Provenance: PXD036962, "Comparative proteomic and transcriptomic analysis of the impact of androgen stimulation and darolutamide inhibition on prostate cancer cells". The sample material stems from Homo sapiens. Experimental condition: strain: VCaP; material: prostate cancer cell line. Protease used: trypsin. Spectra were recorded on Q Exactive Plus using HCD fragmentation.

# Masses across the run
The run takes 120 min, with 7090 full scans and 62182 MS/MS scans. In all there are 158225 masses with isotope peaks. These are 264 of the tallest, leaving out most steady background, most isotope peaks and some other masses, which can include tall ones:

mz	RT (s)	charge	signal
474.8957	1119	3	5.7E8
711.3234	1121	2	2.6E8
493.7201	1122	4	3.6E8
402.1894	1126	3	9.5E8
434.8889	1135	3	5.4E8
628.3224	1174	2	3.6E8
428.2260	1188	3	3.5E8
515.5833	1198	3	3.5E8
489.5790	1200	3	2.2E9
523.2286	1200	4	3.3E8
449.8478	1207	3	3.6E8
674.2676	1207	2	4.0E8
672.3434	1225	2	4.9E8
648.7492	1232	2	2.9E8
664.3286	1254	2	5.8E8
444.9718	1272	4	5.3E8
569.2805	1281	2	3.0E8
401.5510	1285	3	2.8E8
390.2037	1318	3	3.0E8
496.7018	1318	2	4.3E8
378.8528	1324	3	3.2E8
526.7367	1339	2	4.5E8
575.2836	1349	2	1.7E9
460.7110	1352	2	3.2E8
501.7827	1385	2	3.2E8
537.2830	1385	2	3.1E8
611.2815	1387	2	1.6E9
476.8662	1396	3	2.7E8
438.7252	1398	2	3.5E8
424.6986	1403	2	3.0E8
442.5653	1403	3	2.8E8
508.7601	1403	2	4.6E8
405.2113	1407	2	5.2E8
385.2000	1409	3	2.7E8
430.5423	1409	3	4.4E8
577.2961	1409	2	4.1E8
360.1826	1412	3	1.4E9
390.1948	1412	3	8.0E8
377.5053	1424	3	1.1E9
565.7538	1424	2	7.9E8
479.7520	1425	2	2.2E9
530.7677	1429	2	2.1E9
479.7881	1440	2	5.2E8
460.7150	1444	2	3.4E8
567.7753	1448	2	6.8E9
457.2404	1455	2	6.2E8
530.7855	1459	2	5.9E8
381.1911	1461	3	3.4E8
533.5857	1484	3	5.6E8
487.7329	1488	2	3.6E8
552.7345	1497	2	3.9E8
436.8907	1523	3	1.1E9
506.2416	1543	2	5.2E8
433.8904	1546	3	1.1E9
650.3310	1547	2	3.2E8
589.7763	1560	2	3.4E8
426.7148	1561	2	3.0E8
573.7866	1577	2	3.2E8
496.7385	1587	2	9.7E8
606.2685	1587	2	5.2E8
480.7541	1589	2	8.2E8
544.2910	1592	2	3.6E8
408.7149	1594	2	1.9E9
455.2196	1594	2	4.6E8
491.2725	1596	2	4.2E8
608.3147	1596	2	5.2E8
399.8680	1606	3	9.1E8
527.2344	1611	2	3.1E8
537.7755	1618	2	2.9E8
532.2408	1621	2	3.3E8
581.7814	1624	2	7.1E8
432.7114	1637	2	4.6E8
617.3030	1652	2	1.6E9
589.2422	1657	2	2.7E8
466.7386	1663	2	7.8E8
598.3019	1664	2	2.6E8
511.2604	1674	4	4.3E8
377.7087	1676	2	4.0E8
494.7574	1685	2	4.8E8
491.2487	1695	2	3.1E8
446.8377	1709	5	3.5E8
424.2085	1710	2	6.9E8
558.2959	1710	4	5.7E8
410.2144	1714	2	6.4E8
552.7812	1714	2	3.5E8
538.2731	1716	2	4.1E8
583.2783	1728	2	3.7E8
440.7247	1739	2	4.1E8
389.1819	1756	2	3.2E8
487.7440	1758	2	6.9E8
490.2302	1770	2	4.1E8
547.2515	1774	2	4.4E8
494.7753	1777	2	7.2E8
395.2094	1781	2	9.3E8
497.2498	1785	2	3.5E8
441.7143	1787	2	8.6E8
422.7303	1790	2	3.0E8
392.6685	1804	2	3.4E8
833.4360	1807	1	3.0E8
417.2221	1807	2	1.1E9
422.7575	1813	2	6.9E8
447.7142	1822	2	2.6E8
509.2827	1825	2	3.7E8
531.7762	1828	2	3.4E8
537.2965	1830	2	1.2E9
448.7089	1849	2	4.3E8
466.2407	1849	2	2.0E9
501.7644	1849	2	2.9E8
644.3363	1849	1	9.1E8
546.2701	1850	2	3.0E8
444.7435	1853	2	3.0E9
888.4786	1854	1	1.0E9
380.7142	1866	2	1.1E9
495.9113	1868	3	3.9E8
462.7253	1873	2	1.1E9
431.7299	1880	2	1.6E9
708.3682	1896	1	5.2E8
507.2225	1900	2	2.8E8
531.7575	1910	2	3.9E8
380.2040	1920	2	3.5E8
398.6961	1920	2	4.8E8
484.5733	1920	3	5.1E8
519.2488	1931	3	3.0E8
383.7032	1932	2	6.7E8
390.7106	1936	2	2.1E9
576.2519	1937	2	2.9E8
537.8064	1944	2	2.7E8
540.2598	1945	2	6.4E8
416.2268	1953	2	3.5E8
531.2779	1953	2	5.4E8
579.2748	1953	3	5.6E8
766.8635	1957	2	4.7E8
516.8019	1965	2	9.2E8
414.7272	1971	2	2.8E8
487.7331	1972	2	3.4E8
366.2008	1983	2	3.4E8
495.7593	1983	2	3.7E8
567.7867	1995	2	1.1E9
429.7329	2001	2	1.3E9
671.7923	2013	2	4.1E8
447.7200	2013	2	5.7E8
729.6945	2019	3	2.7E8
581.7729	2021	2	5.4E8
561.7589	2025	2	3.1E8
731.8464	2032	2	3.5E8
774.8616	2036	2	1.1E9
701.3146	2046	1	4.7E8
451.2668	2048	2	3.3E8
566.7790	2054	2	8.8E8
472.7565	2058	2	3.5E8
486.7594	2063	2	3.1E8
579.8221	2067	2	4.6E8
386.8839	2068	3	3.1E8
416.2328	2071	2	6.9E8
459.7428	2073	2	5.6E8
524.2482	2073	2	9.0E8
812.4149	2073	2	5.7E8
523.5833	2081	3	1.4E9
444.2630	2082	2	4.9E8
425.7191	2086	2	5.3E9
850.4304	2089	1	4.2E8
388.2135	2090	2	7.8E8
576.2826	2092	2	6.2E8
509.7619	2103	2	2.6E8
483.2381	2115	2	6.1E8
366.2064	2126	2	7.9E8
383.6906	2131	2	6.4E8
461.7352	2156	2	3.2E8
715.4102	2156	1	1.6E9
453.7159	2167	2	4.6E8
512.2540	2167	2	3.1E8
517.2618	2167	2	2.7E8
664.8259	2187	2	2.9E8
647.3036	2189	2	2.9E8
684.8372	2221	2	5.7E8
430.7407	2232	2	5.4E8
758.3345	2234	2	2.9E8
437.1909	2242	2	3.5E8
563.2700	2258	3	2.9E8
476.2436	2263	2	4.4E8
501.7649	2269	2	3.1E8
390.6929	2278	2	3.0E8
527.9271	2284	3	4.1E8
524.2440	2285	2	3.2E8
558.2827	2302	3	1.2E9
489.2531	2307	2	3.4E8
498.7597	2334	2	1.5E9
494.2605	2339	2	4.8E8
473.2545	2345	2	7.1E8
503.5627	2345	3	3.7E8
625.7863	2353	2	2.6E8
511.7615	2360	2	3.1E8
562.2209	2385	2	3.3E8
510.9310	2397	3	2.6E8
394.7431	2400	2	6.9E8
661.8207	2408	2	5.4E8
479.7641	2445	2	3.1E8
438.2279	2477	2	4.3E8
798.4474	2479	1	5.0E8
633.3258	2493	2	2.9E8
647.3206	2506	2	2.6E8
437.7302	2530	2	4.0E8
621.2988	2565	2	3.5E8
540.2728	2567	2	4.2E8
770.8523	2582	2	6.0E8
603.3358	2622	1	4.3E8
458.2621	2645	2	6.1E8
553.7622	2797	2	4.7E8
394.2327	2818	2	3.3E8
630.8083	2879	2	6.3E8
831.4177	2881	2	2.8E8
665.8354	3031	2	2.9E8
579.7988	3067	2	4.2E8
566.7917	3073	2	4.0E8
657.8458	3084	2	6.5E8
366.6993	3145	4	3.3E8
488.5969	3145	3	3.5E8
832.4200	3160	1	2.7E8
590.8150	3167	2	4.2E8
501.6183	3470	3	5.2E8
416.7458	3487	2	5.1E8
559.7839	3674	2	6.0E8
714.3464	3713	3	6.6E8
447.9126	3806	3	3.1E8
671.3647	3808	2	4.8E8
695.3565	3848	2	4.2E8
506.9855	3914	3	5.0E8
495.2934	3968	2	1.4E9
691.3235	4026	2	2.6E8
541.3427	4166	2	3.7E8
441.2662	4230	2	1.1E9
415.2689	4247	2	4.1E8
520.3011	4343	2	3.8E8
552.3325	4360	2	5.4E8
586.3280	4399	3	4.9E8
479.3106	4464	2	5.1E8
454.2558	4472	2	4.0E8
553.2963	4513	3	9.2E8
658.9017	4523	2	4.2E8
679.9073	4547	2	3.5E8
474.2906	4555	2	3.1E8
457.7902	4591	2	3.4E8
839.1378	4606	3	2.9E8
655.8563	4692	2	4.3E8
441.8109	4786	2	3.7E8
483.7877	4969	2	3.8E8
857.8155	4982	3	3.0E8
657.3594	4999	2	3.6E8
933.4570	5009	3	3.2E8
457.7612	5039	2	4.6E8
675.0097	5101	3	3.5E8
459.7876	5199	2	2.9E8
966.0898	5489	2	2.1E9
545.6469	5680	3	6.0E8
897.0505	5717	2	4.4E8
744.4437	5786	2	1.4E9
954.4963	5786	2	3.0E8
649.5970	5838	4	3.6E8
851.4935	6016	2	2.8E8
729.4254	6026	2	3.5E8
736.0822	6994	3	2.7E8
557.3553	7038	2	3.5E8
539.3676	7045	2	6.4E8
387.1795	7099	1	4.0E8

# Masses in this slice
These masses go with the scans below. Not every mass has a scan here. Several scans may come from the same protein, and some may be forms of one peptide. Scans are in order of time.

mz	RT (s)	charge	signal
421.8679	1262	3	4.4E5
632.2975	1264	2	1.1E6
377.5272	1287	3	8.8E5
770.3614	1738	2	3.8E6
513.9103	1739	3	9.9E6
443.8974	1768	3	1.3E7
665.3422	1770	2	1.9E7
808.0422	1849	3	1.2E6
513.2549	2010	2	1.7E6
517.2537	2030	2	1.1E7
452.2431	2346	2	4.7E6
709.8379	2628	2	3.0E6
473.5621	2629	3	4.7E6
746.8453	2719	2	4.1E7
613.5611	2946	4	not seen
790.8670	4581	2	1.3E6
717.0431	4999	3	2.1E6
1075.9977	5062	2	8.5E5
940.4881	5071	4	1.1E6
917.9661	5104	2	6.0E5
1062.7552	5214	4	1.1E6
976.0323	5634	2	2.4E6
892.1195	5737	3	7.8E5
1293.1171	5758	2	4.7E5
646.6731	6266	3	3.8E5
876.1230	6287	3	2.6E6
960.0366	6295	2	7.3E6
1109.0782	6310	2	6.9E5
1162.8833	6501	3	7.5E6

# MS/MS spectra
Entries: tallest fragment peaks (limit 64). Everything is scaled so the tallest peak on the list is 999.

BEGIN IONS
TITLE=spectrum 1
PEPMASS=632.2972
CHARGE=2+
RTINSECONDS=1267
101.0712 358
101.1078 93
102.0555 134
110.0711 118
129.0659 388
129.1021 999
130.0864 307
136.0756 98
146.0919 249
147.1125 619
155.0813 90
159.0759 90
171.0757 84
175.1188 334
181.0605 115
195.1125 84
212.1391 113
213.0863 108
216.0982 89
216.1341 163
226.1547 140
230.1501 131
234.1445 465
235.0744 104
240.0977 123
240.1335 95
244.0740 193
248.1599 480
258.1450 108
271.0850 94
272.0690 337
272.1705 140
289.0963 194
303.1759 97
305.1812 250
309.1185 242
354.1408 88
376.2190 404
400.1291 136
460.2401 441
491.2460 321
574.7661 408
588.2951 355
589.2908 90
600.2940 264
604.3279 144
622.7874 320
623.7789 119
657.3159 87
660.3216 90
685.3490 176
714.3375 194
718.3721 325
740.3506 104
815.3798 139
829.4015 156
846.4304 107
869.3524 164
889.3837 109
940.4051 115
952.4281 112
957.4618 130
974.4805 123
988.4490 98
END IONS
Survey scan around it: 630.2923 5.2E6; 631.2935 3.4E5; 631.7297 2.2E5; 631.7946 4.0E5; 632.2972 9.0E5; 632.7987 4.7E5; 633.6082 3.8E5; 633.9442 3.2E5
Fragment annotation:
147.11,y1 +K
248.16,y2 +T
460.24,y4 +PD
589.29,y5 +E
660.32,y6 +A
889.38,y8 +ND
988.45,y9 +V
129.10,y1-18
130.09,y1-17
230.15,y2-18
212.14,b2-64
101.11,a1
600.29,precursor-64(2+)
623.78,precursor-17(2+)
102.06,immonium E
Candidate sequences: {"KM(ox)VNDAEPDTK": 0.95}
Protein: ATP-dependent RNA helicase DDX18 (DDX18, Q9NVP1)
Probably mixed in: QC(cam)QQNLDAASK (2+, m/z 631.79): y2 234.14, b2 289.10, y3 305.18, y4 376.22, y5 491.25, y6 604.33, y7 718.37, y8 846.43

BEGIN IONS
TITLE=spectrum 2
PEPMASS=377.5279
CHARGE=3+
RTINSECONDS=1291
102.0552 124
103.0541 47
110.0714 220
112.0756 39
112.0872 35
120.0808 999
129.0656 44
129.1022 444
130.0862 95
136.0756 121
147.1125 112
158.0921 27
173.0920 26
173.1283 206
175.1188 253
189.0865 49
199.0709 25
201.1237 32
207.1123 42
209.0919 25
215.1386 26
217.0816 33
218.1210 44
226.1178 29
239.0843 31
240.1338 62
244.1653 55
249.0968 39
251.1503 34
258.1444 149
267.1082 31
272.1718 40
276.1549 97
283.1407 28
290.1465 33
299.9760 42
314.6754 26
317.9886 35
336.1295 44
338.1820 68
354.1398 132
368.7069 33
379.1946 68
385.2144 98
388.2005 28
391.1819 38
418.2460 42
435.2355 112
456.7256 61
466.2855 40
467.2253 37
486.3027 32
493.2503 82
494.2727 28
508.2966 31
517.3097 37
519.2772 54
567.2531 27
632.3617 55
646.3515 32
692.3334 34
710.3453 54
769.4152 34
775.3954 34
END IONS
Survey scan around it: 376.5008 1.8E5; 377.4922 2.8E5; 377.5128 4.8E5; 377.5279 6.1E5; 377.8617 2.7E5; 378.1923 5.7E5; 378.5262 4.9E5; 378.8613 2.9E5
Fragment annotation:
147.11,y1 +K
244.17,y2 +P
486.30,y4 +KN
201.12,b2 +SL
129.10,y1-18
130.09,y1-17
456.73,y8-18(2+)
173.13,a2
102.06,immonium E
Candidate sequences: {"SLEDAEKNPK": 0.90}
Protein: Intraflagellar transport protein 46 homolog (IFT46, Q9NQC8)

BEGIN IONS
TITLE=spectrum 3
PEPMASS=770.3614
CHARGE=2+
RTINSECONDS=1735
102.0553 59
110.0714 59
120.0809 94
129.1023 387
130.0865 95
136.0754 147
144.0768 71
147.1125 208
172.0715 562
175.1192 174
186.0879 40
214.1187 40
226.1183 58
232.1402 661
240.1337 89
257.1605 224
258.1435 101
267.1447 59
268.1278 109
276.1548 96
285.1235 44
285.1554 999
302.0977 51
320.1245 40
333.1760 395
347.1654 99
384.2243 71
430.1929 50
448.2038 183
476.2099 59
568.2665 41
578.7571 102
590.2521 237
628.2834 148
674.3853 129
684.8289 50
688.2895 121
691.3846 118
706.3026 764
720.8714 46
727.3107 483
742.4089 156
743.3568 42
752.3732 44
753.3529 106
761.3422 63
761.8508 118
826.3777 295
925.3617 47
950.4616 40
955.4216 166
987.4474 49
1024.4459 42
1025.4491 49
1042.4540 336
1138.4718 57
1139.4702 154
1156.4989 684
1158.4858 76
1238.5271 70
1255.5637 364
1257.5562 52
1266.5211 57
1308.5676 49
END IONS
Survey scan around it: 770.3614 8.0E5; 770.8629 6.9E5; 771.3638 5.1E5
Fragment annotation:
175.12,y1 +R
232.14,y2 +G
347.17,y3 +D
476.21,y4 +E
590.25,y5 +N
727.31,y6 +H
826.38,y7 +V
955.42,y8 +E
1042.45,y9 +S
1156.50,y10 +N
578.76,y10(2+)
1255.56,y11 +V
628.28,y11(2+)
684.83,y12(2+) +L
172.07,b2 +NG
285.16,b3 +L
384.22,b4 +V
950.46,b9
1308.57,b12 +NED
1024.45,y9-18
1139.47,y10-17
1238.53,y11-17
267.14,b3-18
268.13,b3-17
568.27,b6-17
144.08,a2
257.16,a3
761.85,precursor-17(2+)
214.12,internal VN
302.10,internal EDG
430.19,internal VNSE
102.06,immonium E
110.07,immonium H
1025.45,y9-18 13C
Candidate sequences: {"NGLVNSEVHNEDGR": 0.99}
Protein: Transmembrane protein 106B (TMEM106B, Q9NUM4)

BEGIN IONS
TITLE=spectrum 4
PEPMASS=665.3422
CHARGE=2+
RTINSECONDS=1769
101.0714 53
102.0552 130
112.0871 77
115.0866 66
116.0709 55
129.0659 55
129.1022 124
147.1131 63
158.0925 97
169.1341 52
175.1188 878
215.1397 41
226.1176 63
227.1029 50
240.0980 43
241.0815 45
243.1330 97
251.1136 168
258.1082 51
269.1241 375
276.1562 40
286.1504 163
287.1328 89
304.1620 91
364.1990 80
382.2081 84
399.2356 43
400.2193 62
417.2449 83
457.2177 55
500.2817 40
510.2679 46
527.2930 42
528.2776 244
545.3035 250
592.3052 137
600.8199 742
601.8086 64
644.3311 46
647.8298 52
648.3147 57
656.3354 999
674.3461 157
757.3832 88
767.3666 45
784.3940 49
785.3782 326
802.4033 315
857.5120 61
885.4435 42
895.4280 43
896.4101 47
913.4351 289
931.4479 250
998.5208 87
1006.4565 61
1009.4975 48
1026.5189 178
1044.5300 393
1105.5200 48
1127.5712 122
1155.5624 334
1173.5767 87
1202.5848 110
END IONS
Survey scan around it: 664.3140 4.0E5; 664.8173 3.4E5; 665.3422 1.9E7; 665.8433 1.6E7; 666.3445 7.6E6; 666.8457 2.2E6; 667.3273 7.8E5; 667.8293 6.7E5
Fragment annotation:
175.12,y1 +R
304.16,y2 +E
417.24,y3 +L
545.30,y4 +Q
674.35,y5 +E
802.40,y6 +Q
931.45,y7 +E
1044.53,y8 +L
600.82,y9(2+) +R
286.15,b2 +ER
399.24,b3 +L
528.28,b4 +E
656.34,b5 +Q
785.38,b6 +E
913.44,b7 +Q
457.22,b7(2+)
1026.52,b8 +L
1155.56,b9 +E
158.09,y1-17
287.13,y2-17
400.22,y3-17
527.29,y4-18
784.39,y6-18
592.31,y9-17(2+)
269.12,b2-17
382.21,b3-17
510.27,b4-18
767.37,b6-18
895.43,b7-18
896.41,b7-17
1009.50,b8-17
102.06,a1
500.28,a4
757.38,a6
885.44,a7
998.52,a8
1127.57,a9
215.14,internal LE-28
240.10,internal EQ-18
243.13,internal LE
258.11,internal EQ
101.07,immonium Q
112.09,immonium R-17
Candidate sequences: {"ERLEQEQLER": 0.99}
Protein: Protein enabled homolog (ENAH, Q8N8S7)

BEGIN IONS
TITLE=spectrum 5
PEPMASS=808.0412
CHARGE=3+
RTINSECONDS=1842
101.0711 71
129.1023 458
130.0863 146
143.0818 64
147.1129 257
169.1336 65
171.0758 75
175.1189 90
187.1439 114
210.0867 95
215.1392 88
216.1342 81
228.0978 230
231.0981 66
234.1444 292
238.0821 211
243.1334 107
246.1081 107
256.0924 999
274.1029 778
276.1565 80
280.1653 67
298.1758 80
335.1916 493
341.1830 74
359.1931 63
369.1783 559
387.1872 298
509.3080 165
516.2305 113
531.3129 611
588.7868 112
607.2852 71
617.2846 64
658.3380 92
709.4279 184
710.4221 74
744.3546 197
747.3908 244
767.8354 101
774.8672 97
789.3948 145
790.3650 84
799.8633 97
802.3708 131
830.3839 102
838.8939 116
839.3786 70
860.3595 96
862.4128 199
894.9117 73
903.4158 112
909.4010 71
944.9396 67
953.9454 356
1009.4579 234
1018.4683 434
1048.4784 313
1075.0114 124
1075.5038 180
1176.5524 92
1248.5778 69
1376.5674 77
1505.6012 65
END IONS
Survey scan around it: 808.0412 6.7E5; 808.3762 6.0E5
Fragment annotation:
147.11,y1 +K
234.14,y2 +S
335.19,y3 +T
531.31,y5 +PV
747.39,y7 +SE
862.41,y8 +D
1048.48,y10 +GE
588.79,y11(2+) +K
774.87,y14(2+) +KED
838.89,y15(2+) +Q
903.42,y16(2+) +E
953.95,y17(2+) +T
1018.47,y18(2+) +E
1075.01,y19(2+) +I
274.10,b3 +(fo)-GST
387.19,b4 +I
516.23,b5 +E
617.28,b6 +T
129.10,y1-18
130.09,y1-17
216.13,y2-18
830.38,y15-17(2+)
894.91,y16-17(2+)
944.94,y17-18(2+)
1009.46,y18-18(2+)
256.09,b3-18
369.18,b4-18
246.11,a3
359.19,a4
802.37,precursor-17(3+)
187.14,internal TI-28
215.14,internal TI
231.10,internal ET
243.13,internal IE
280.17,internal PVT-18
298.18,internal PVT
101.07,immonium Q
1075.50,y19(2+) 13C
Candidate sequences: {"(fo)-GSTIETEQKEDKGEDSEPVTSK": 0.85}
Protein: Protein enabled homolog (ENAH, Q8N8S7)

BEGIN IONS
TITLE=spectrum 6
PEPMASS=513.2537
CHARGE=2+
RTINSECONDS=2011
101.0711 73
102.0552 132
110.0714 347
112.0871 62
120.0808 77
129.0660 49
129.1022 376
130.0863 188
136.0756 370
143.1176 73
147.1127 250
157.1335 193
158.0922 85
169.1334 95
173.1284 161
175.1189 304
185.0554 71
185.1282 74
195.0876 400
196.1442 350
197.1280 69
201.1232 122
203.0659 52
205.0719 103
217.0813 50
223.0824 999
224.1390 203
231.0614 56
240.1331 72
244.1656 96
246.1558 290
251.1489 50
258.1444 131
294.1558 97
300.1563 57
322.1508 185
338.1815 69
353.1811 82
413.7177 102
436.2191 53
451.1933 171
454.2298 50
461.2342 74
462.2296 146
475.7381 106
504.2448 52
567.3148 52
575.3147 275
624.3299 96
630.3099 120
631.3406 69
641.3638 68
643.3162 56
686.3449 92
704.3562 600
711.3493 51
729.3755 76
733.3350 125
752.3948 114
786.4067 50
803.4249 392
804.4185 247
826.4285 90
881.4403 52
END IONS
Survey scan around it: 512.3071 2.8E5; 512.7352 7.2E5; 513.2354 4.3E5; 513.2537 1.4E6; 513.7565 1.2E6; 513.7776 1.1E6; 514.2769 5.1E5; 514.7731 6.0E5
Fragment annotation:
175.12,y1 +R
246.16,y2 +A
462.23,y4 +SE
575.31,y5 +L
704.36,y6 +E
803.42,y7 +V
223.08,b2 +(fo)-GH
322.15,b3 +V
451.19,b4 +E
158.09,y1-17
686.34,y6-18
205.07,b2-18
195.09,a2
294.16,a3
504.24,precursor-18(2+)
173.13,internal LS-28
201.12,internal LS
217.08,internal SE
102.06,immonium E
110.07,immonium H
112.09,immonium R-17
Candidate sequences: {"(fo)-GHVELSEAR": 0.85}
Protein: Zinc finger CCCH-type antiviral protein 1-like (ZC3HAV1L, Q96H79)

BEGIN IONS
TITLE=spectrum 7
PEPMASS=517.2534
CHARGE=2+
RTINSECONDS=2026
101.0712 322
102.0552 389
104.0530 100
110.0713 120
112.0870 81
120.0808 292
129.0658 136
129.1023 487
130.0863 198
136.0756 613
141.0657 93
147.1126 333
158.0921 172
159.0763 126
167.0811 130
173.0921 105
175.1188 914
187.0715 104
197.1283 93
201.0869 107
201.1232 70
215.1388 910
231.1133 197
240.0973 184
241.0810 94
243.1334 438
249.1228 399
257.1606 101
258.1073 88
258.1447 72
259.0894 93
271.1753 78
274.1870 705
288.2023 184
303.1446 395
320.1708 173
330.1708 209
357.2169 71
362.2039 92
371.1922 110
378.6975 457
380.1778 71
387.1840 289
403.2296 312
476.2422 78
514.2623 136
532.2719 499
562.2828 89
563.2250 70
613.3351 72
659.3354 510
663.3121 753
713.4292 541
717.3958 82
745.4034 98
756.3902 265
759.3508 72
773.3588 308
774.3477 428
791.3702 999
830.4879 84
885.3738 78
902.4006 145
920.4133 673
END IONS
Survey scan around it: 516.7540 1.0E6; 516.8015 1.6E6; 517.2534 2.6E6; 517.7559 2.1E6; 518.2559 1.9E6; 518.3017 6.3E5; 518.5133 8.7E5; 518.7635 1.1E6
Fragment annotation:
175.12,y1 +R
274.19,y2 +V
403.23,y3 +E
532.27,y4 +E
663.31,y5 +M
791.37,y6 +Q
920.41,y7 +E
243.13,b2 +IE
371.19,b3 +Q
158.09,y1-17
257.16,y2-17
514.26,y4-18
773.36,y6-18
774.35,y6-17
387.18,y6-18(2+)
902.40,y7-18
215.14,a2
240.10,internal EQ-18
258.11,internal EQ
101.07,immonium Q
102.06,immonium E
104.05,immonium M
112.09,immonium R-17
Candidate sequences: {"IEQMEEVR": 0.99}
Protein: Nischarin (NISCH, Q9Y2I1)

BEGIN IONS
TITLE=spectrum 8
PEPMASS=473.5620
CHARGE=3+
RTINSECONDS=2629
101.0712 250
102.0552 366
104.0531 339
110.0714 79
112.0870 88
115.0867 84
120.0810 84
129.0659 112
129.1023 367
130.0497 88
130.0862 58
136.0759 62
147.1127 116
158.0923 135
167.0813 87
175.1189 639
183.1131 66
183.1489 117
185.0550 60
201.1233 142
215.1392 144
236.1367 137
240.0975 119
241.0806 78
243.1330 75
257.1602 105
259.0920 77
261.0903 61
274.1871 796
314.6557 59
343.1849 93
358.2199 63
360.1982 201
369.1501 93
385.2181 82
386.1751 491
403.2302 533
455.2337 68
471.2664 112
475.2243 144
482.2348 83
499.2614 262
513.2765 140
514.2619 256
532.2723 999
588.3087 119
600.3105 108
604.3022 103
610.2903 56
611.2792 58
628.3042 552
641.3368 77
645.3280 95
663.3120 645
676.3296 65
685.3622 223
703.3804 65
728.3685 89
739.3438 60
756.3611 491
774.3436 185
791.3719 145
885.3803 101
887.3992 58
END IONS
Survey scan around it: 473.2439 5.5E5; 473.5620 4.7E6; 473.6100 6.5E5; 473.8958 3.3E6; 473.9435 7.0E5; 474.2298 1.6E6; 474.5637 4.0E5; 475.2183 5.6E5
Relative to scan 7, the neutral mass is about 385.17 Da heavier. The peaks in common include that scan's y1, y2, y3, y4, y5 and y6. Moved by the same mass: that scan's b2 to 628.30 (b5 here), b3 to 756.36 (b6 here).
Fragment annotation:
175.12,y1 +R
274.19,y2 +V
403.23,y3 +E
532.27,y4 +E
663.31,y5 +M
791.37,y6 +Q
386.18,b3 +DNR
499.26,b4 +I
628.30,b5 +E
314.66,b5(2+)
756.36,b6 +Q
887.40,b7 +M
158.09,y1-17
257.16,y2-17
385.22,y3-18
514.26,y4-18
774.34,y6-17
369.15,b3-17
482.23,b4-17
610.29,b5-18
611.28,b5-17
471.27,a4
600.31,a5
728.37,a6
215.14,internal IE-28
241.08,internal EE-18
243.13,internal IE
259.09,internal EE
261.09,internal ME
513.28,internal NRIE
101.07,immonium Q
102.06,immonium E
104.05,immonium M
112.09,immonium R-17
Candidate sequences: {"DNRIEQMEEVR": 0.99}
Protein: Nischarin (NISCH, Q9Y2I1)

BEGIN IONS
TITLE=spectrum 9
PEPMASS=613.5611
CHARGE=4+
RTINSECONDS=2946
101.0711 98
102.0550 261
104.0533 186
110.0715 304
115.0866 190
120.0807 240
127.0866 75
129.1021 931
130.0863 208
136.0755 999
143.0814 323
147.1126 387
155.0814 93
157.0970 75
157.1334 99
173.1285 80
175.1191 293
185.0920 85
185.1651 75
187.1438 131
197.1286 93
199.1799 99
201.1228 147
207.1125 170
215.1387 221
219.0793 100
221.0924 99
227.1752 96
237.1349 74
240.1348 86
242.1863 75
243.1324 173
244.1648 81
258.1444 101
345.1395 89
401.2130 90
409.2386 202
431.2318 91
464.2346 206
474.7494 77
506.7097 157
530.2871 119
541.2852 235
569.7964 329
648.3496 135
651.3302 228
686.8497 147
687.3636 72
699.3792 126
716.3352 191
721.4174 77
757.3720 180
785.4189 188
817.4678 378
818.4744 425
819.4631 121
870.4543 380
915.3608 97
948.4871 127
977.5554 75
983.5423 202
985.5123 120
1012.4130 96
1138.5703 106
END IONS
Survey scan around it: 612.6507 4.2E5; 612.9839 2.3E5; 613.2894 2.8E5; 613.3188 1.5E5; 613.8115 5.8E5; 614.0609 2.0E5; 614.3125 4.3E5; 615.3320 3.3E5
Fragment annotation:
147.11,y1 +K
464.23,y4 +STE
648.35,y6 +AI
785.42,y7 +H
541.29,y10(2+) +PAQ
1138.57,y11 +G
569.80,y11(2+)
651.33,y12(2+) +Y
686.85,y13(2+) +A
242.19,b2 +KI
127.09,b3(3+) +H
431.23,b7(2+)
948.49,b8 +S
474.75,b8(2+)
129.10,y1-18
130.09,y1-17
258.14,y2-18
101.07,immonium Q
102.06,immonium E
104.05,immonium M
110.07,immonium H
136.08,immonium Y
Candidate sequences: {"KIHVYGYSMAYGPAQHAISTEK": 0.99}
Protein: 14 kDa phosphohistidine phosphatase (PHPT1, Q9NRX4)

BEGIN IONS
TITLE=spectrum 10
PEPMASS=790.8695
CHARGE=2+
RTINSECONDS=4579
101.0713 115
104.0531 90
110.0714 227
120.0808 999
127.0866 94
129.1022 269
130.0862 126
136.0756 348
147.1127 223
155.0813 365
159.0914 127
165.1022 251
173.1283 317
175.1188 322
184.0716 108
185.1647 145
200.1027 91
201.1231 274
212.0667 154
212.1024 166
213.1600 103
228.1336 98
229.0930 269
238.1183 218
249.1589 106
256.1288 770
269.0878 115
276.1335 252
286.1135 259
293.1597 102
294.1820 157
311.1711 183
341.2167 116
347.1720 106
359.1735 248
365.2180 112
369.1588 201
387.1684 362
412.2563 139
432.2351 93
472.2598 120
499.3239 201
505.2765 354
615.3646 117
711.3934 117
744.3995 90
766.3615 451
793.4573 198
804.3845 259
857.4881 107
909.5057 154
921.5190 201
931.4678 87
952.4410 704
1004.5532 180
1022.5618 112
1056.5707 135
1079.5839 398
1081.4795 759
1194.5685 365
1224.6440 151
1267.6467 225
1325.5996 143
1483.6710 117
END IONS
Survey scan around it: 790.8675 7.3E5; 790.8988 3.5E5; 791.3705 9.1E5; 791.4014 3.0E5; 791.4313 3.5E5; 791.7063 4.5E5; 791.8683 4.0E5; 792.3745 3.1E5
Fragment annotation:
175.12,y1 +R
432.24,y3 +WA
766.36,y6 +GNY
952.44,y7 +W
1081.48,y8 +E
1194.57,y9 +I
1325.60,y10 +M
1483.67,y12 +GT
155.08,b2 +PG
256.13,b3 +T
387.17,b4 +M
238.12,b3-18
369.16,b4-18
127.09,a2
228.13,a3
359.17,a4
104.05,immonium M
136.08,immonium Y
159.09,immonium W
Candidate sequences: {"PGTMIEWGNYWAR": 0.99}
Protein: Protein NipSnap homolog 2 (NIPSNAP2, O75323)

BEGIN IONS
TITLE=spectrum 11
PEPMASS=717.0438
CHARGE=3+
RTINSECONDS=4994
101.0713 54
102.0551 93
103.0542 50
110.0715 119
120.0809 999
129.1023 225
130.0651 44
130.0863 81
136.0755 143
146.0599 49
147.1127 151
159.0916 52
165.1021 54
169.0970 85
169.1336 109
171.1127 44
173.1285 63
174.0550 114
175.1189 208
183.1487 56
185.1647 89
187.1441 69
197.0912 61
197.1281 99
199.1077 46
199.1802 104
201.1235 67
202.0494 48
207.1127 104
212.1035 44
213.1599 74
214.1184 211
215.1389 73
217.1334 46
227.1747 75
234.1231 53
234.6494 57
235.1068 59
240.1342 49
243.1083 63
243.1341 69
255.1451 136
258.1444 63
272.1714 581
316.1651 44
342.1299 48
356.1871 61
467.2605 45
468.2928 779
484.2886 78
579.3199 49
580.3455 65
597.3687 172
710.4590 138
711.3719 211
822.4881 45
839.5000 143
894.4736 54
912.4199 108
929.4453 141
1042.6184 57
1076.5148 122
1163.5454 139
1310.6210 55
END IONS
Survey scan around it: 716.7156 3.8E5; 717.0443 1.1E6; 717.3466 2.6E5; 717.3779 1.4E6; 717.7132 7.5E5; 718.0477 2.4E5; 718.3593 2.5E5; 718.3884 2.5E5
Fragment annotation:
175.12,y1 +R
272.17,y2 +P
468.29,y4 +PV
234.65,y4(2+)
711.37,y6 +NE
356.19,y6(2+)
929.45,y7 +W(diox)
1076.51,y8 +F
1163.55,y9 +S
1310.62,y10 +F
484.29,b4
597.37,b5 +L
710.46,b6 +L
839.50,b7 +E
255.15,y2-17
579.32,y5-18
912.42,y7-17
467.26,b4-17
580.35,b5-17
169.13,internal PV-28
197.13,internal PV
199.18,internal LL-28
207.11,internal FS-28
215.14,internal LE-28
227.17,internal LL
235.11,internal FS
243.11,internal NQ
243.13,internal LE
101.07,immonium Q
102.06,immonium E
120.08,immonium F
159.09,immonium W
Candidate sequences: {"KNQLLLEFSFW(diox)NEPVPR": 0.90}
Protein: Protein NipSnap homolog 2 (NIPSNAP2, O75323)

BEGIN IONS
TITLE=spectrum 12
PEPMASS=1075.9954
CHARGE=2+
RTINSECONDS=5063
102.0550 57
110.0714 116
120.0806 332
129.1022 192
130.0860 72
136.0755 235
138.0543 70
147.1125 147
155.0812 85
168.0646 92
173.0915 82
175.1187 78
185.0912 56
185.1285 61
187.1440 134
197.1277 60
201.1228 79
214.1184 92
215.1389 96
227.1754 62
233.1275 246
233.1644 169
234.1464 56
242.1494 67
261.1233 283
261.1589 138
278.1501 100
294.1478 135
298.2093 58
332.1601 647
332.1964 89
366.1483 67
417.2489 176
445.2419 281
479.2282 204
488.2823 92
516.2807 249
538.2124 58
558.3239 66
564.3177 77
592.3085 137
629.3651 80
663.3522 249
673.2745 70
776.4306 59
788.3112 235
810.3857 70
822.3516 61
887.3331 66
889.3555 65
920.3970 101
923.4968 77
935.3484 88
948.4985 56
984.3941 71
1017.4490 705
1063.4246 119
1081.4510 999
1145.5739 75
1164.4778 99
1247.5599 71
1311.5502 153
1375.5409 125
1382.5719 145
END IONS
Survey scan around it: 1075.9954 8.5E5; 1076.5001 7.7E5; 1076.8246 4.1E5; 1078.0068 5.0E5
Fragment annotation:
147.11,y1 +K
294.15,y2 +M(ox)
538.21,y4 +ED
887.33,y7 +GYE
984.39,y8 +P
1081.45,y9 +P
1375.54,y11 +FM(ox)
261.16,b2 +LF
592.31,b5 +PYA
776.43,b7 +LA
923.50,b8 +F
129.10,y1-18
130.09,y1-17
920.40,y8-64
1017.45,y9-64
1063.42,y9-18
1164.48,y10-64
1311.55,y11-64
233.16,a2
564.32,a5
332.16,internal PYA
332.20,internal LAF
366.15,internal AFM(ox)
445.24,internal PYAL
479.23,internal FPYA
516.28,internal PYALA
102.06,immonium E
120.08,immonium F
136.08,immonium Y
Candidate sequences: {"LFPYALAFM(ox)PPGYEEDM(ox)K": 0.99}
Protein: N-alpha-acetyltransferase 15, NatA auxiliary subunit (NAA15, Q9BXJ9)

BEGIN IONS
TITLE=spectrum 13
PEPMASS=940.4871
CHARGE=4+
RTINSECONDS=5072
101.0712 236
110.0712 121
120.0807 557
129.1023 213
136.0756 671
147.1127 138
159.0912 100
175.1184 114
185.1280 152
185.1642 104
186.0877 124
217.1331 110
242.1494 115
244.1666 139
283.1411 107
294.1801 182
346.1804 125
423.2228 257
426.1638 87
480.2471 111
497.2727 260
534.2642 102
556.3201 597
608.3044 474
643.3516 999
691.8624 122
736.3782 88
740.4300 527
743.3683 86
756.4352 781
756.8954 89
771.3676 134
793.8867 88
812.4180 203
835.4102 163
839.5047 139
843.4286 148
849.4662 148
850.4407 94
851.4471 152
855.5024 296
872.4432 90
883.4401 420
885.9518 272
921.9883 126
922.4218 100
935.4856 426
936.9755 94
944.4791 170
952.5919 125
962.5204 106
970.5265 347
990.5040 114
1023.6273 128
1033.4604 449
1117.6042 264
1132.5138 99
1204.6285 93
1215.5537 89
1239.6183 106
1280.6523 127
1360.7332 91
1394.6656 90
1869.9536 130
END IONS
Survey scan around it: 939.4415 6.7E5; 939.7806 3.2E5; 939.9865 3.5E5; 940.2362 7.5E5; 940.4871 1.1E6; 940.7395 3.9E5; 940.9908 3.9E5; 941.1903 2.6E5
Fragment annotation: no assignments
Candidate sequences: not identified

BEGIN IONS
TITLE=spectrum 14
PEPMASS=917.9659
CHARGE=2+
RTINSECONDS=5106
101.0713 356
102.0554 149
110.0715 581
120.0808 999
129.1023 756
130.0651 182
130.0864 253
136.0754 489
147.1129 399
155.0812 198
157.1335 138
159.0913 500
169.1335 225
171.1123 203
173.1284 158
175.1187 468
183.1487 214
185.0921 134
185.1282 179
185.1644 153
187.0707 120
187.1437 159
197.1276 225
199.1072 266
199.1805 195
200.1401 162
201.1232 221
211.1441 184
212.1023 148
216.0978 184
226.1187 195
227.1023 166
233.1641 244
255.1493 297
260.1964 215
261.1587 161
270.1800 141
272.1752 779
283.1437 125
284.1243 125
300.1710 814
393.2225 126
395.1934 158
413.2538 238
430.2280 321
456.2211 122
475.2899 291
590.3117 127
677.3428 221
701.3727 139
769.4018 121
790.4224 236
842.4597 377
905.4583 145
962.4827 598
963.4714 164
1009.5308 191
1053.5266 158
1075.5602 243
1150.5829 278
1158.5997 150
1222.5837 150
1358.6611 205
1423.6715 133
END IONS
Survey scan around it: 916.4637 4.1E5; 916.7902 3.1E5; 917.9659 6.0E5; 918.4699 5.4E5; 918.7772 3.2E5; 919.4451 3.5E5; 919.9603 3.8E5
Fragment annotation:
147.11,y1 +K
260.20,y2 +L
475.29,y4 +SQ
590.31,y5 +D
677.34,y6 +S
790.42,y7 +L
905.46,y8 +D
962.48,y9 +G
1075.56,y10 +L
1222.58,y11 +M(ox)
300.17,b2 +WL
413.25,b3 +L
1158.60,b10
129.10,y1-18
130.09,y1-17
272.18,a2
101.07,immonium Q
102.06,immonium E
159.09,immonium W
Candidate sequences: {"WLLAEM(ox)LGDLSDSQLK": 0.99}
Protein: Eukaryotic translation initiation factor 3 subunit K (EIF3K, Q9UBQ5)

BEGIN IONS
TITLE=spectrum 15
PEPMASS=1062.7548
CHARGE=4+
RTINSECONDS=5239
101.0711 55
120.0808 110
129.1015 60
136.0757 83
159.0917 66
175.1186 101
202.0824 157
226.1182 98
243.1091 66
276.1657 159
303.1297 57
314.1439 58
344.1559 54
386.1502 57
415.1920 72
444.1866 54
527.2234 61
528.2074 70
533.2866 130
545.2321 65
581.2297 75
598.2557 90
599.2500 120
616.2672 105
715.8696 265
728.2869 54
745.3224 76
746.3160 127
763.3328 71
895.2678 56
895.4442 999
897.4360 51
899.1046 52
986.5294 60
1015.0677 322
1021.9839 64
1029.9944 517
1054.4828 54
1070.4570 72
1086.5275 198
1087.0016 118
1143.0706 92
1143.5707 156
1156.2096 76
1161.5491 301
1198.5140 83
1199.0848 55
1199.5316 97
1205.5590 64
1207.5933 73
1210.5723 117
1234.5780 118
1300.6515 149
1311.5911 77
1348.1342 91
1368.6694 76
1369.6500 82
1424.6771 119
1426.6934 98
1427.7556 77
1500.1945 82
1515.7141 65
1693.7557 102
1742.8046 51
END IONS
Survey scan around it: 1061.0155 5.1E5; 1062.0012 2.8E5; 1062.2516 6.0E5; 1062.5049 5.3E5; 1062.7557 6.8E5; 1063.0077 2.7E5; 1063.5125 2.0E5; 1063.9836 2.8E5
Fragment annotation: no assignments
Candidate sequences: unidentified

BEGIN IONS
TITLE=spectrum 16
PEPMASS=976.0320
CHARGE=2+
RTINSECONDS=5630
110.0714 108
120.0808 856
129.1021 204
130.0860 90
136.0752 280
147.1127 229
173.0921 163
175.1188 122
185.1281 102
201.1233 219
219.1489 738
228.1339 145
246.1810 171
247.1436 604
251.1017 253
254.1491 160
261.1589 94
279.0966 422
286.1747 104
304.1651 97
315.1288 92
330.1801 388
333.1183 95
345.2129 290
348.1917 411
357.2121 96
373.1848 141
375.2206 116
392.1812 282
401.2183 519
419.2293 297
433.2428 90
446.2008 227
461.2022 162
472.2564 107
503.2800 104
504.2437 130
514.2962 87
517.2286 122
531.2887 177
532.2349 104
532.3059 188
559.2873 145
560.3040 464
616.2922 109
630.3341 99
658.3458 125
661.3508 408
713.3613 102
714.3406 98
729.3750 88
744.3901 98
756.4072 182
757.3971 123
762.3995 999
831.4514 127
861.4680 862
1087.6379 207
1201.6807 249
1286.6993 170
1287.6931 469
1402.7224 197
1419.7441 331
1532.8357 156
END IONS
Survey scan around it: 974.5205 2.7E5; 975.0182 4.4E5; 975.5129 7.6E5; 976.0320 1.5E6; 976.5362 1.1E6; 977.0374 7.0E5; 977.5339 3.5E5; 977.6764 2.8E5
Fragment annotation:
147.11,y1 +K
246.18,y2 +V
375.22,y3 +E
503.28,y4 +Q
560.30,y5 +G
661.35,y6 +T
762.40,y7 +T
861.47,y8 +V
1087.64,y10 +LL
1201.68,y11 +N
1419.74,y12 +W(diox)
1532.84,y13 +I
247.14,b2 +FV
348.19,b3 +T
419.23,b4 +A
129.10,y1-18
130.09,y1-17
357.21,y3-18
744.39,y7-18
1402.72,y12-17
330.18,b3-18
401.22,b4-18
514.30,b5-18
219.15,a2
173.09,internal TA
185.13,internal AI
201.12,internal VT
228.13,internal NL
286.17,internal TAI
315.13,internal GQE
333.12,internal W(diox)N
446.20,internal IW(diox)N
504.24,internal TAIW(diox)
559.29,internal IW(diox)NL
120.08,immonium F
Candidate sequences: {"FVTAIW(diox)NLLVTTGQEVK": 0.90}
Protein: Exportin-2 (CSE1L, P55060)

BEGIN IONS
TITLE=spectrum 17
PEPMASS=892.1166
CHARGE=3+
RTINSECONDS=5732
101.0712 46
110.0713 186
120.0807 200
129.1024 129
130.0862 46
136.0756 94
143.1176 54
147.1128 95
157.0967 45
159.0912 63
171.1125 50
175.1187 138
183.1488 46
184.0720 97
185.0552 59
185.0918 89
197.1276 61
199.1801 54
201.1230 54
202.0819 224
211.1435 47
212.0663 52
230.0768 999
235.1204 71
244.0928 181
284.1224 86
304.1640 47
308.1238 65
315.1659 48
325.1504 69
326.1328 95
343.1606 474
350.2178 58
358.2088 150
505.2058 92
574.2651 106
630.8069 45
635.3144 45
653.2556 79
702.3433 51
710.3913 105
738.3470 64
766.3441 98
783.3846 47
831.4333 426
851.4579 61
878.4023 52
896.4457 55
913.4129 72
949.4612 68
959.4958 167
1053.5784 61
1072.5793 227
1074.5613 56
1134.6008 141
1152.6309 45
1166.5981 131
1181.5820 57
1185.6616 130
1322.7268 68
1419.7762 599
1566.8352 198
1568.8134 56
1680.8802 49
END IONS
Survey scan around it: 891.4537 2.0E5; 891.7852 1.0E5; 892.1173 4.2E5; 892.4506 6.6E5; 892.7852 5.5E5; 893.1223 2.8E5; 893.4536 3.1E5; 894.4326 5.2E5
Fragment annotation:
175.12,y1 +R
304.16,y2 +E
635.31,y4 +LW(diox)
831.43,y6 +PV
959.50,y7 +Q
1072.58,y8 +L
1185.66,y9 +L
1322.73,y10 +H
1419.78,y11 +P
710.39,y11(2+)
1566.84,y12 +F
1074.56,y17(2+)
1166.60,y19(2+) +PS
230.08,b2 +ND
343.16,b3 +I
505.21,y3-17
1134.60,y19-64(2+)
212.07,b2-18
325.15,b3-18
326.13,b3-17
202.08,a2
315.17,a3
157.10,internal PS-28
183.15,internal IP-28
185.09,internal PS
197.13,internal PV
211.14,internal IP
235.12,internal PH
653.26,internal PSSYM(ox)A
101.07,immonium Q
110.07,immonium H
120.08,immonium F
136.08,immonium Y
159.09,immonium W
Candidate sequences: {"NDIPSSYM(ox)ALFPHLLQPVLW(diox)ER": 0.90}
Protein: Exportin-2 (CSE1L, P55060)

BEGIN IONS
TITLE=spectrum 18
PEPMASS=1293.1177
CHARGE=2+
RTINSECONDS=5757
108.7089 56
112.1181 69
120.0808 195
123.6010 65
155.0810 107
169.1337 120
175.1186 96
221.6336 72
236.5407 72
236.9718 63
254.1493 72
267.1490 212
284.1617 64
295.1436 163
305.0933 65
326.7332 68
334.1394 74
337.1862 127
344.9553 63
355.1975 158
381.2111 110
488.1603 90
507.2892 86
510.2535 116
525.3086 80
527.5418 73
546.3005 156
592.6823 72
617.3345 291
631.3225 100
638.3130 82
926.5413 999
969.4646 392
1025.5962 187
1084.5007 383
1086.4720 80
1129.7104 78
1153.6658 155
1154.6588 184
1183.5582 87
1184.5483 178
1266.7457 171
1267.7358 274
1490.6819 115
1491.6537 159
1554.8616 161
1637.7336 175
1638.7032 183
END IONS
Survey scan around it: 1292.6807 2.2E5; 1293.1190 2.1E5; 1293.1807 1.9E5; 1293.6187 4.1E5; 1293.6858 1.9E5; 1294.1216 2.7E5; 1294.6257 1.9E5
Fragment annotation:
381.21,y3 +YAK
510.25,y4 +E
638.31,y5 +Q
969.46,y8 +SML
1084.50,y9 +N(deam)
1183.56,y10 +V
1490.68,y13 +SGY
1637.73,y14 +F
295.14,b2 +FF
267.15,a2
254.15,internal GPV
334.14,internal FEG
355.20,internal GPVT
120.08,immonium F
Candidate sequences: {"FFEGPVTGIFSGYVN(deam)SMLQEYAK": 0.90}
Protein: Exportin-2 (CSE1L, P55060)

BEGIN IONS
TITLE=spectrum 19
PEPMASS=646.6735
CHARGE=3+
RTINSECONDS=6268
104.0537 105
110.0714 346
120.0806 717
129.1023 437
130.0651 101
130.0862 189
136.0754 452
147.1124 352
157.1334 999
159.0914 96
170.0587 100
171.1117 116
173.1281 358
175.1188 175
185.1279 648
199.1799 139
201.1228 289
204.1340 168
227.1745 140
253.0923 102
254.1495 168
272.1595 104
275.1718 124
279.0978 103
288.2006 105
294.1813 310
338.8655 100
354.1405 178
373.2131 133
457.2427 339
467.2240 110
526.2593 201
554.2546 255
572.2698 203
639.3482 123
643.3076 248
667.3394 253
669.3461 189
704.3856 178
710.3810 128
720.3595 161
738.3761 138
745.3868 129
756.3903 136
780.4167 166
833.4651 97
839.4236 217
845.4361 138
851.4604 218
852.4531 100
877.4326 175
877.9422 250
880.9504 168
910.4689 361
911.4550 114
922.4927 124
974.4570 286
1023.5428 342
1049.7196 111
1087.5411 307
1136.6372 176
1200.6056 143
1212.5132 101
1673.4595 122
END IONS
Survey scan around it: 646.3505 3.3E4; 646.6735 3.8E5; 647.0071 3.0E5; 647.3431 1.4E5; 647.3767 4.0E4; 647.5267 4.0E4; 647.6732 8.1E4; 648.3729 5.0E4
Fragment annotation:
147.11,y1 +K
294.18,y2 +F
457.24,y3 +Y
572.27,y4 +D
643.31,y5 +A
756.39,y6 +L
974.46,y8 +AM(ox)
1087.54,y9 +I
669.35,y11(2+) +HL
185.13,b2 +IA
272.16,b3 +S
738.38,b7
851.46,b8 +L
129.10,y1-18
130.09,y1-17
554.25,y4-18
839.42,y7-64
910.47,y8-64
1023.54,y9-64
1136.64,y10-64
254.15,b3-18
720.36,b7-18
639.35,b12-18(2+)
157.13,a2
710.38,a7
173.13,internal SI-28
199.18,internal LI-28
201.12,internal SI
227.17,internal LI
253.09,internal DH
279.10,internal DY
354.14,internal TDH
467.22,internal ITDH
104.05,immonium M
110.07,immonium H
120.08,immonium F
136.08,immonium Y
Candidate sequences: {"IASITDHLIAM(ox)LADYFK": 0.99}
Protein: Armadillo repeat-containing protein 8 (ARMC8, Q8IUR7)

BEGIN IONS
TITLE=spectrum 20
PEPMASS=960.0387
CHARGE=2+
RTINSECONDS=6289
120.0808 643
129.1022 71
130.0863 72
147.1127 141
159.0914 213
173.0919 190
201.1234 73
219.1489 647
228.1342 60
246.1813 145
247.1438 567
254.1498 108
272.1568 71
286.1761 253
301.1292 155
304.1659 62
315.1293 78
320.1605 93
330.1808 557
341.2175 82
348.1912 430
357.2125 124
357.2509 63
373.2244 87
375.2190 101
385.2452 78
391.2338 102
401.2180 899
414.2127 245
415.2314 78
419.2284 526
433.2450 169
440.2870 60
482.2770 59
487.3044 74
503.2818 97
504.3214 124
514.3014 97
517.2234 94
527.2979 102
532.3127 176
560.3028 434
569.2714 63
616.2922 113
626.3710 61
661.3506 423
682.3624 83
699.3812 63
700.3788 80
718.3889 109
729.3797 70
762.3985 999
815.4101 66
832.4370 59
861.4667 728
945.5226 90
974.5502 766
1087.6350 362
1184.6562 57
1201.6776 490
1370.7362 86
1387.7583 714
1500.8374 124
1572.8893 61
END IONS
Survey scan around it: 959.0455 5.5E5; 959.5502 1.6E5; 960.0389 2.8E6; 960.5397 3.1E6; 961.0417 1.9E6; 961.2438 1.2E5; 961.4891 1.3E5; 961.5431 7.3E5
Compared with scan 16, the neutral mass is about 31.99 Da lighter. Recurring here: that scan's y3, y4, y5, y6, y7, y8, y10 and y11. Shifted by that mass: scan 16's y12 to 1387.76, y13 to 1500.84.
Fragment annotation:
147.11,y1 +K
246.18,y2 +V
375.22,y3 +E
503.28,y4 +Q
560.30,y5 +G
661.35,y6 +T
762.40,y7 +T
861.47,y8 +V
974.55,y9 +L
1087.64,y10 +L
1201.68,y11 +N
1387.76,y12 +W
1500.84,y13 +I
247.14,b2 +FV
348.19,b3 +T
419.23,b4 +A
532.31,b5 +I
718.39,b6 +W
832.44,b7 +N
945.52,b8 +L
129.10,y1-18
130.09,y1-17
357.21,y3-18
1184.66,y11-17
1370.74,y12-17
330.18,b3-18
401.22,b4-18
514.30,b5-18
700.38,b6-18
815.41,b7-17
219.15,a2
391.23,a4
504.32,a5
173.09,internal TA
201.12,internal VT
228.13,internal NL
286.18,internal TAI
301.13,internal WN
315.13,internal GQE
341.22,internal NLL
385.25,internal VTAI
414.21,internal IWN
440.29,internal NLLV
527.30,internal IWNL
120.08,immonium F
159.09,immonium W
Candidate sequences: {"FVTAIWNLLVTTGQEVK": 0.99}
Protein: Exportin-2 (CSE1L, P55060)

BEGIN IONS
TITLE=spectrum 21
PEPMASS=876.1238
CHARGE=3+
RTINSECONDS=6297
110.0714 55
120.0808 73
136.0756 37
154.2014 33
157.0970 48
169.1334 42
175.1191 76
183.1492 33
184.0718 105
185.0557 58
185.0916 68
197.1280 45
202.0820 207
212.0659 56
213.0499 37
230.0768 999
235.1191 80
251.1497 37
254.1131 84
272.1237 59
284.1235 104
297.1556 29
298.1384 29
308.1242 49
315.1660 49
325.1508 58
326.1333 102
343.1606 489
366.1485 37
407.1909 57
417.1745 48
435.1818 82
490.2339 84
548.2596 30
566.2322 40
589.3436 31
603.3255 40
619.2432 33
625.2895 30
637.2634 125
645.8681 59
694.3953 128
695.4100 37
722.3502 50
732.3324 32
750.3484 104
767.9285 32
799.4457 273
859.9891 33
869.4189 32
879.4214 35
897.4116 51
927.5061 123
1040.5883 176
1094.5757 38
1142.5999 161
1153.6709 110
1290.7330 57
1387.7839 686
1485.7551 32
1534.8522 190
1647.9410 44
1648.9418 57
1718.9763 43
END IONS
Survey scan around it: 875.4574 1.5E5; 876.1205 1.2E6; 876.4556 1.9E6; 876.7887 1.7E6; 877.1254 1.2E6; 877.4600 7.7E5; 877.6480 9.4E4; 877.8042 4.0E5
Relative to scan 17, the neutral mass is about 47.98 Da lighter. Recurring here: that scan's b2, b3 and y1. Shifted by that mass, divided by the ion's charge: that scan's y19(2+) to 1142.60.
Fragment annotation:
175.12,y1 +R
603.33,y4 +LWE
799.45,y6 +PV
927.51,y7 +Q
1040.59,y8 +L
1153.67,y9 +L
1290.73,y10 +H
645.87,y10(2+)
1387.78,y11 +P
694.40,y11(2+)
1534.85,y12 +F
767.93,y12(2+)
1647.94,y13 +L
1718.98,y14 +A
859.99,y14(2+)
1142.60,y19(2+)
230.08,b2 +ND
343.16,b3 +I
212.07,b2-18
213.05,b2-17
325.15,b3-18
326.13,b3-17
202.08,a2
315.17,a3
157.10,internal PS-28
169.13,internal PV-28
185.09,internal PS
197.13,internal PV
235.12,internal PH
251.15,internal HL
254.11,internal PSS-18
272.12,internal PSS
366.15,internal YMA
589.34,internal PHLLQ
637.26,internal PSSYMA
110.07,immonium H
120.08,immonium F
136.08,immonium Y
1648.94,y13 13C
Candidate sequences: {"NDIPSSYMALFPHLLQPVLWER": 0.99}
Protein: Exportin-2 (CSE1L, P55060)

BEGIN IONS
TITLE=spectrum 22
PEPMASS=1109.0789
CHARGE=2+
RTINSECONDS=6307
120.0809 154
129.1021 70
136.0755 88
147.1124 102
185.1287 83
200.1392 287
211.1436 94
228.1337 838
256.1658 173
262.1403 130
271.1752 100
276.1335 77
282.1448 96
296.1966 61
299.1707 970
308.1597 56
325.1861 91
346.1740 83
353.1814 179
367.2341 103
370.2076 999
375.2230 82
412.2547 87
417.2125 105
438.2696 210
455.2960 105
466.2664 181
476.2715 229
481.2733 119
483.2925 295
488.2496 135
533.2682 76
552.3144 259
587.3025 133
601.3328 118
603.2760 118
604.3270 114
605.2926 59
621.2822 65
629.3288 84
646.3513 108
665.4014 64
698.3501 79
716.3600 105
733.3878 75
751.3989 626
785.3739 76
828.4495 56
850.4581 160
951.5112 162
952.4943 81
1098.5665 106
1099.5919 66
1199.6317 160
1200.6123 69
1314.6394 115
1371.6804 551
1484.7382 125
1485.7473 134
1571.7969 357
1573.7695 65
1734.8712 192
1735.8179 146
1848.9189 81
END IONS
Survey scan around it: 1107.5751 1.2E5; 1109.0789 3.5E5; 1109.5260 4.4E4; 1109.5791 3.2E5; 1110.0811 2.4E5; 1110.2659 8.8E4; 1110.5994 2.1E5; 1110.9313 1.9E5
Fragment annotation:
147.11,y1 +K
262.14,y2 +D
375.22,y3 +L
476.27,y4 +T
604.33,y5 +Q
751.40,y6 +F
850.46,y7 +V
951.51,y8 +T
1098.57,y9 +F
1199.63,y10 +T
1314.64,y11 +D
1371.68,y12 +G
1484.74,y13 +I
1571.80,y14 +S
1734.87,y15 +Y
228.13,b2 +NL
299.17,b3 +A
370.21,b4 +A
483.29,b5 +L
646.35,b6 +Y
733.39,b7 +S
129.10,y1-18
587.30,y5-17
282.14,b3-17
353.18,b4-17
466.27,b5-17
629.33,b6-17
716.36,b7-17
828.45,b8-18
200.14,a2
271.18,a3
455.30,a5
185.13,internal LA
256.17,internal LAA
276.13,internal FQ
120.08,immonium F
136.08,immonium Y
1485.75,y13 13C
Candidate sequences: {"NLAALYSIGDTFTVFQTLDK": 0.99}
Protein: HEAT repeat-containing protein 5B (HEATR5B, Q9P2D3)

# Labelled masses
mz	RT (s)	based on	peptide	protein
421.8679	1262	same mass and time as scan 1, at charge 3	KM(ox)VNDAEPDTK	DDX18
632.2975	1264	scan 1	KM(ox)VNDAEPDTK	DDX18
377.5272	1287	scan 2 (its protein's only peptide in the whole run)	SLEDAEKNPK	IFT46 (rests on one peptide)
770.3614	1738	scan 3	NGLVNSEVHNEDGR	TMEM106B
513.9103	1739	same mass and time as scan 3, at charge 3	NGLVNSEVHNEDGR	TMEM106B
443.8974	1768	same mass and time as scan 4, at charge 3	ERLEQEQLER	ENAH
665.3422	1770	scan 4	ERLEQEQLER	ENAH
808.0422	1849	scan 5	(fo)-GSTIETEQKEDKGEDSEPVTSK	ENAH
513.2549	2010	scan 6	(fo)-GHVELSEAR	ZC3HAV1L
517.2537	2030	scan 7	IEQMEEVR	NISCH
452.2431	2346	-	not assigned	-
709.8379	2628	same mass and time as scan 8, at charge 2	DNRIEQMEEVR	NISCH
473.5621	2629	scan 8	DNRIEQMEEVR	NISCH
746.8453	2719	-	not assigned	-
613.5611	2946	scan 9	KIHVYGYSMAYGPAQHAISTEK	PHPT1
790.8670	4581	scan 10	PGTMIEWGNYWAR	NIPSNAP2
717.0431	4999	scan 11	KNQLLLEFSFW(diox)NEPVPR	NIPSNAP2
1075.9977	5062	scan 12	LFPYALAFM(ox)PPGYEEDM(ox)K	NAA15
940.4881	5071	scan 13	not assigned	-
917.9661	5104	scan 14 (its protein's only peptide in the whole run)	WLLAEM(ox)LGDLSDSQLK	EIF3K (rests on one peptide)
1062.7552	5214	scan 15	not assigned	-
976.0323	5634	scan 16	FVTAIW(diox)NLLVTTGQEVK	CSE1L
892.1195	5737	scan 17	NDIPSSYM(ox)ALFPHLLQPVLW(diox)ER	CSE1L
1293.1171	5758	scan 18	FFEGPVTGIFSGYVN(deam)SMLQEYAK	CSE1L
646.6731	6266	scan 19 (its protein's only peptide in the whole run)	IASITDHLIAM(ox)LADYFK	ARMC8 (rests on one peptide)
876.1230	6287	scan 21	NDIPSSYMALFPHLLQPVLWER	CSE1L
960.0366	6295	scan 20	FVTAIWNLLVTTGQEVK	CSE1L
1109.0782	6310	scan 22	NLAALYSIGDTFTVFQTLDK	HEATR5B
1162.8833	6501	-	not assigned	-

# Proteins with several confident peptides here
- Scans 4 and 5: 2 peptides of Protein enabled homolog (ENAH, Q8N8S7). These scans cover residues 184-193 and 462-483 of its 591 residues.
- Scans 7 and 8: 2 peptides of Nischarin (NISCH, Q9Y2I1). These scans cover residues 386-396 of its 1504 residues.
- Scans 10 and 11: 2 peptides of Protein NipSnap homolog 2 (NIPSNAP2, O75323). These scans cover residues 165-181 and 196-208 of its 286 residues.
- Scans 16, 17, 18, 20 and 21: 3 peptides of Exportin-2 (CSE1L, P55060). These scans cover residues 293-309, 396-418 and 676-697 of its 971 residues.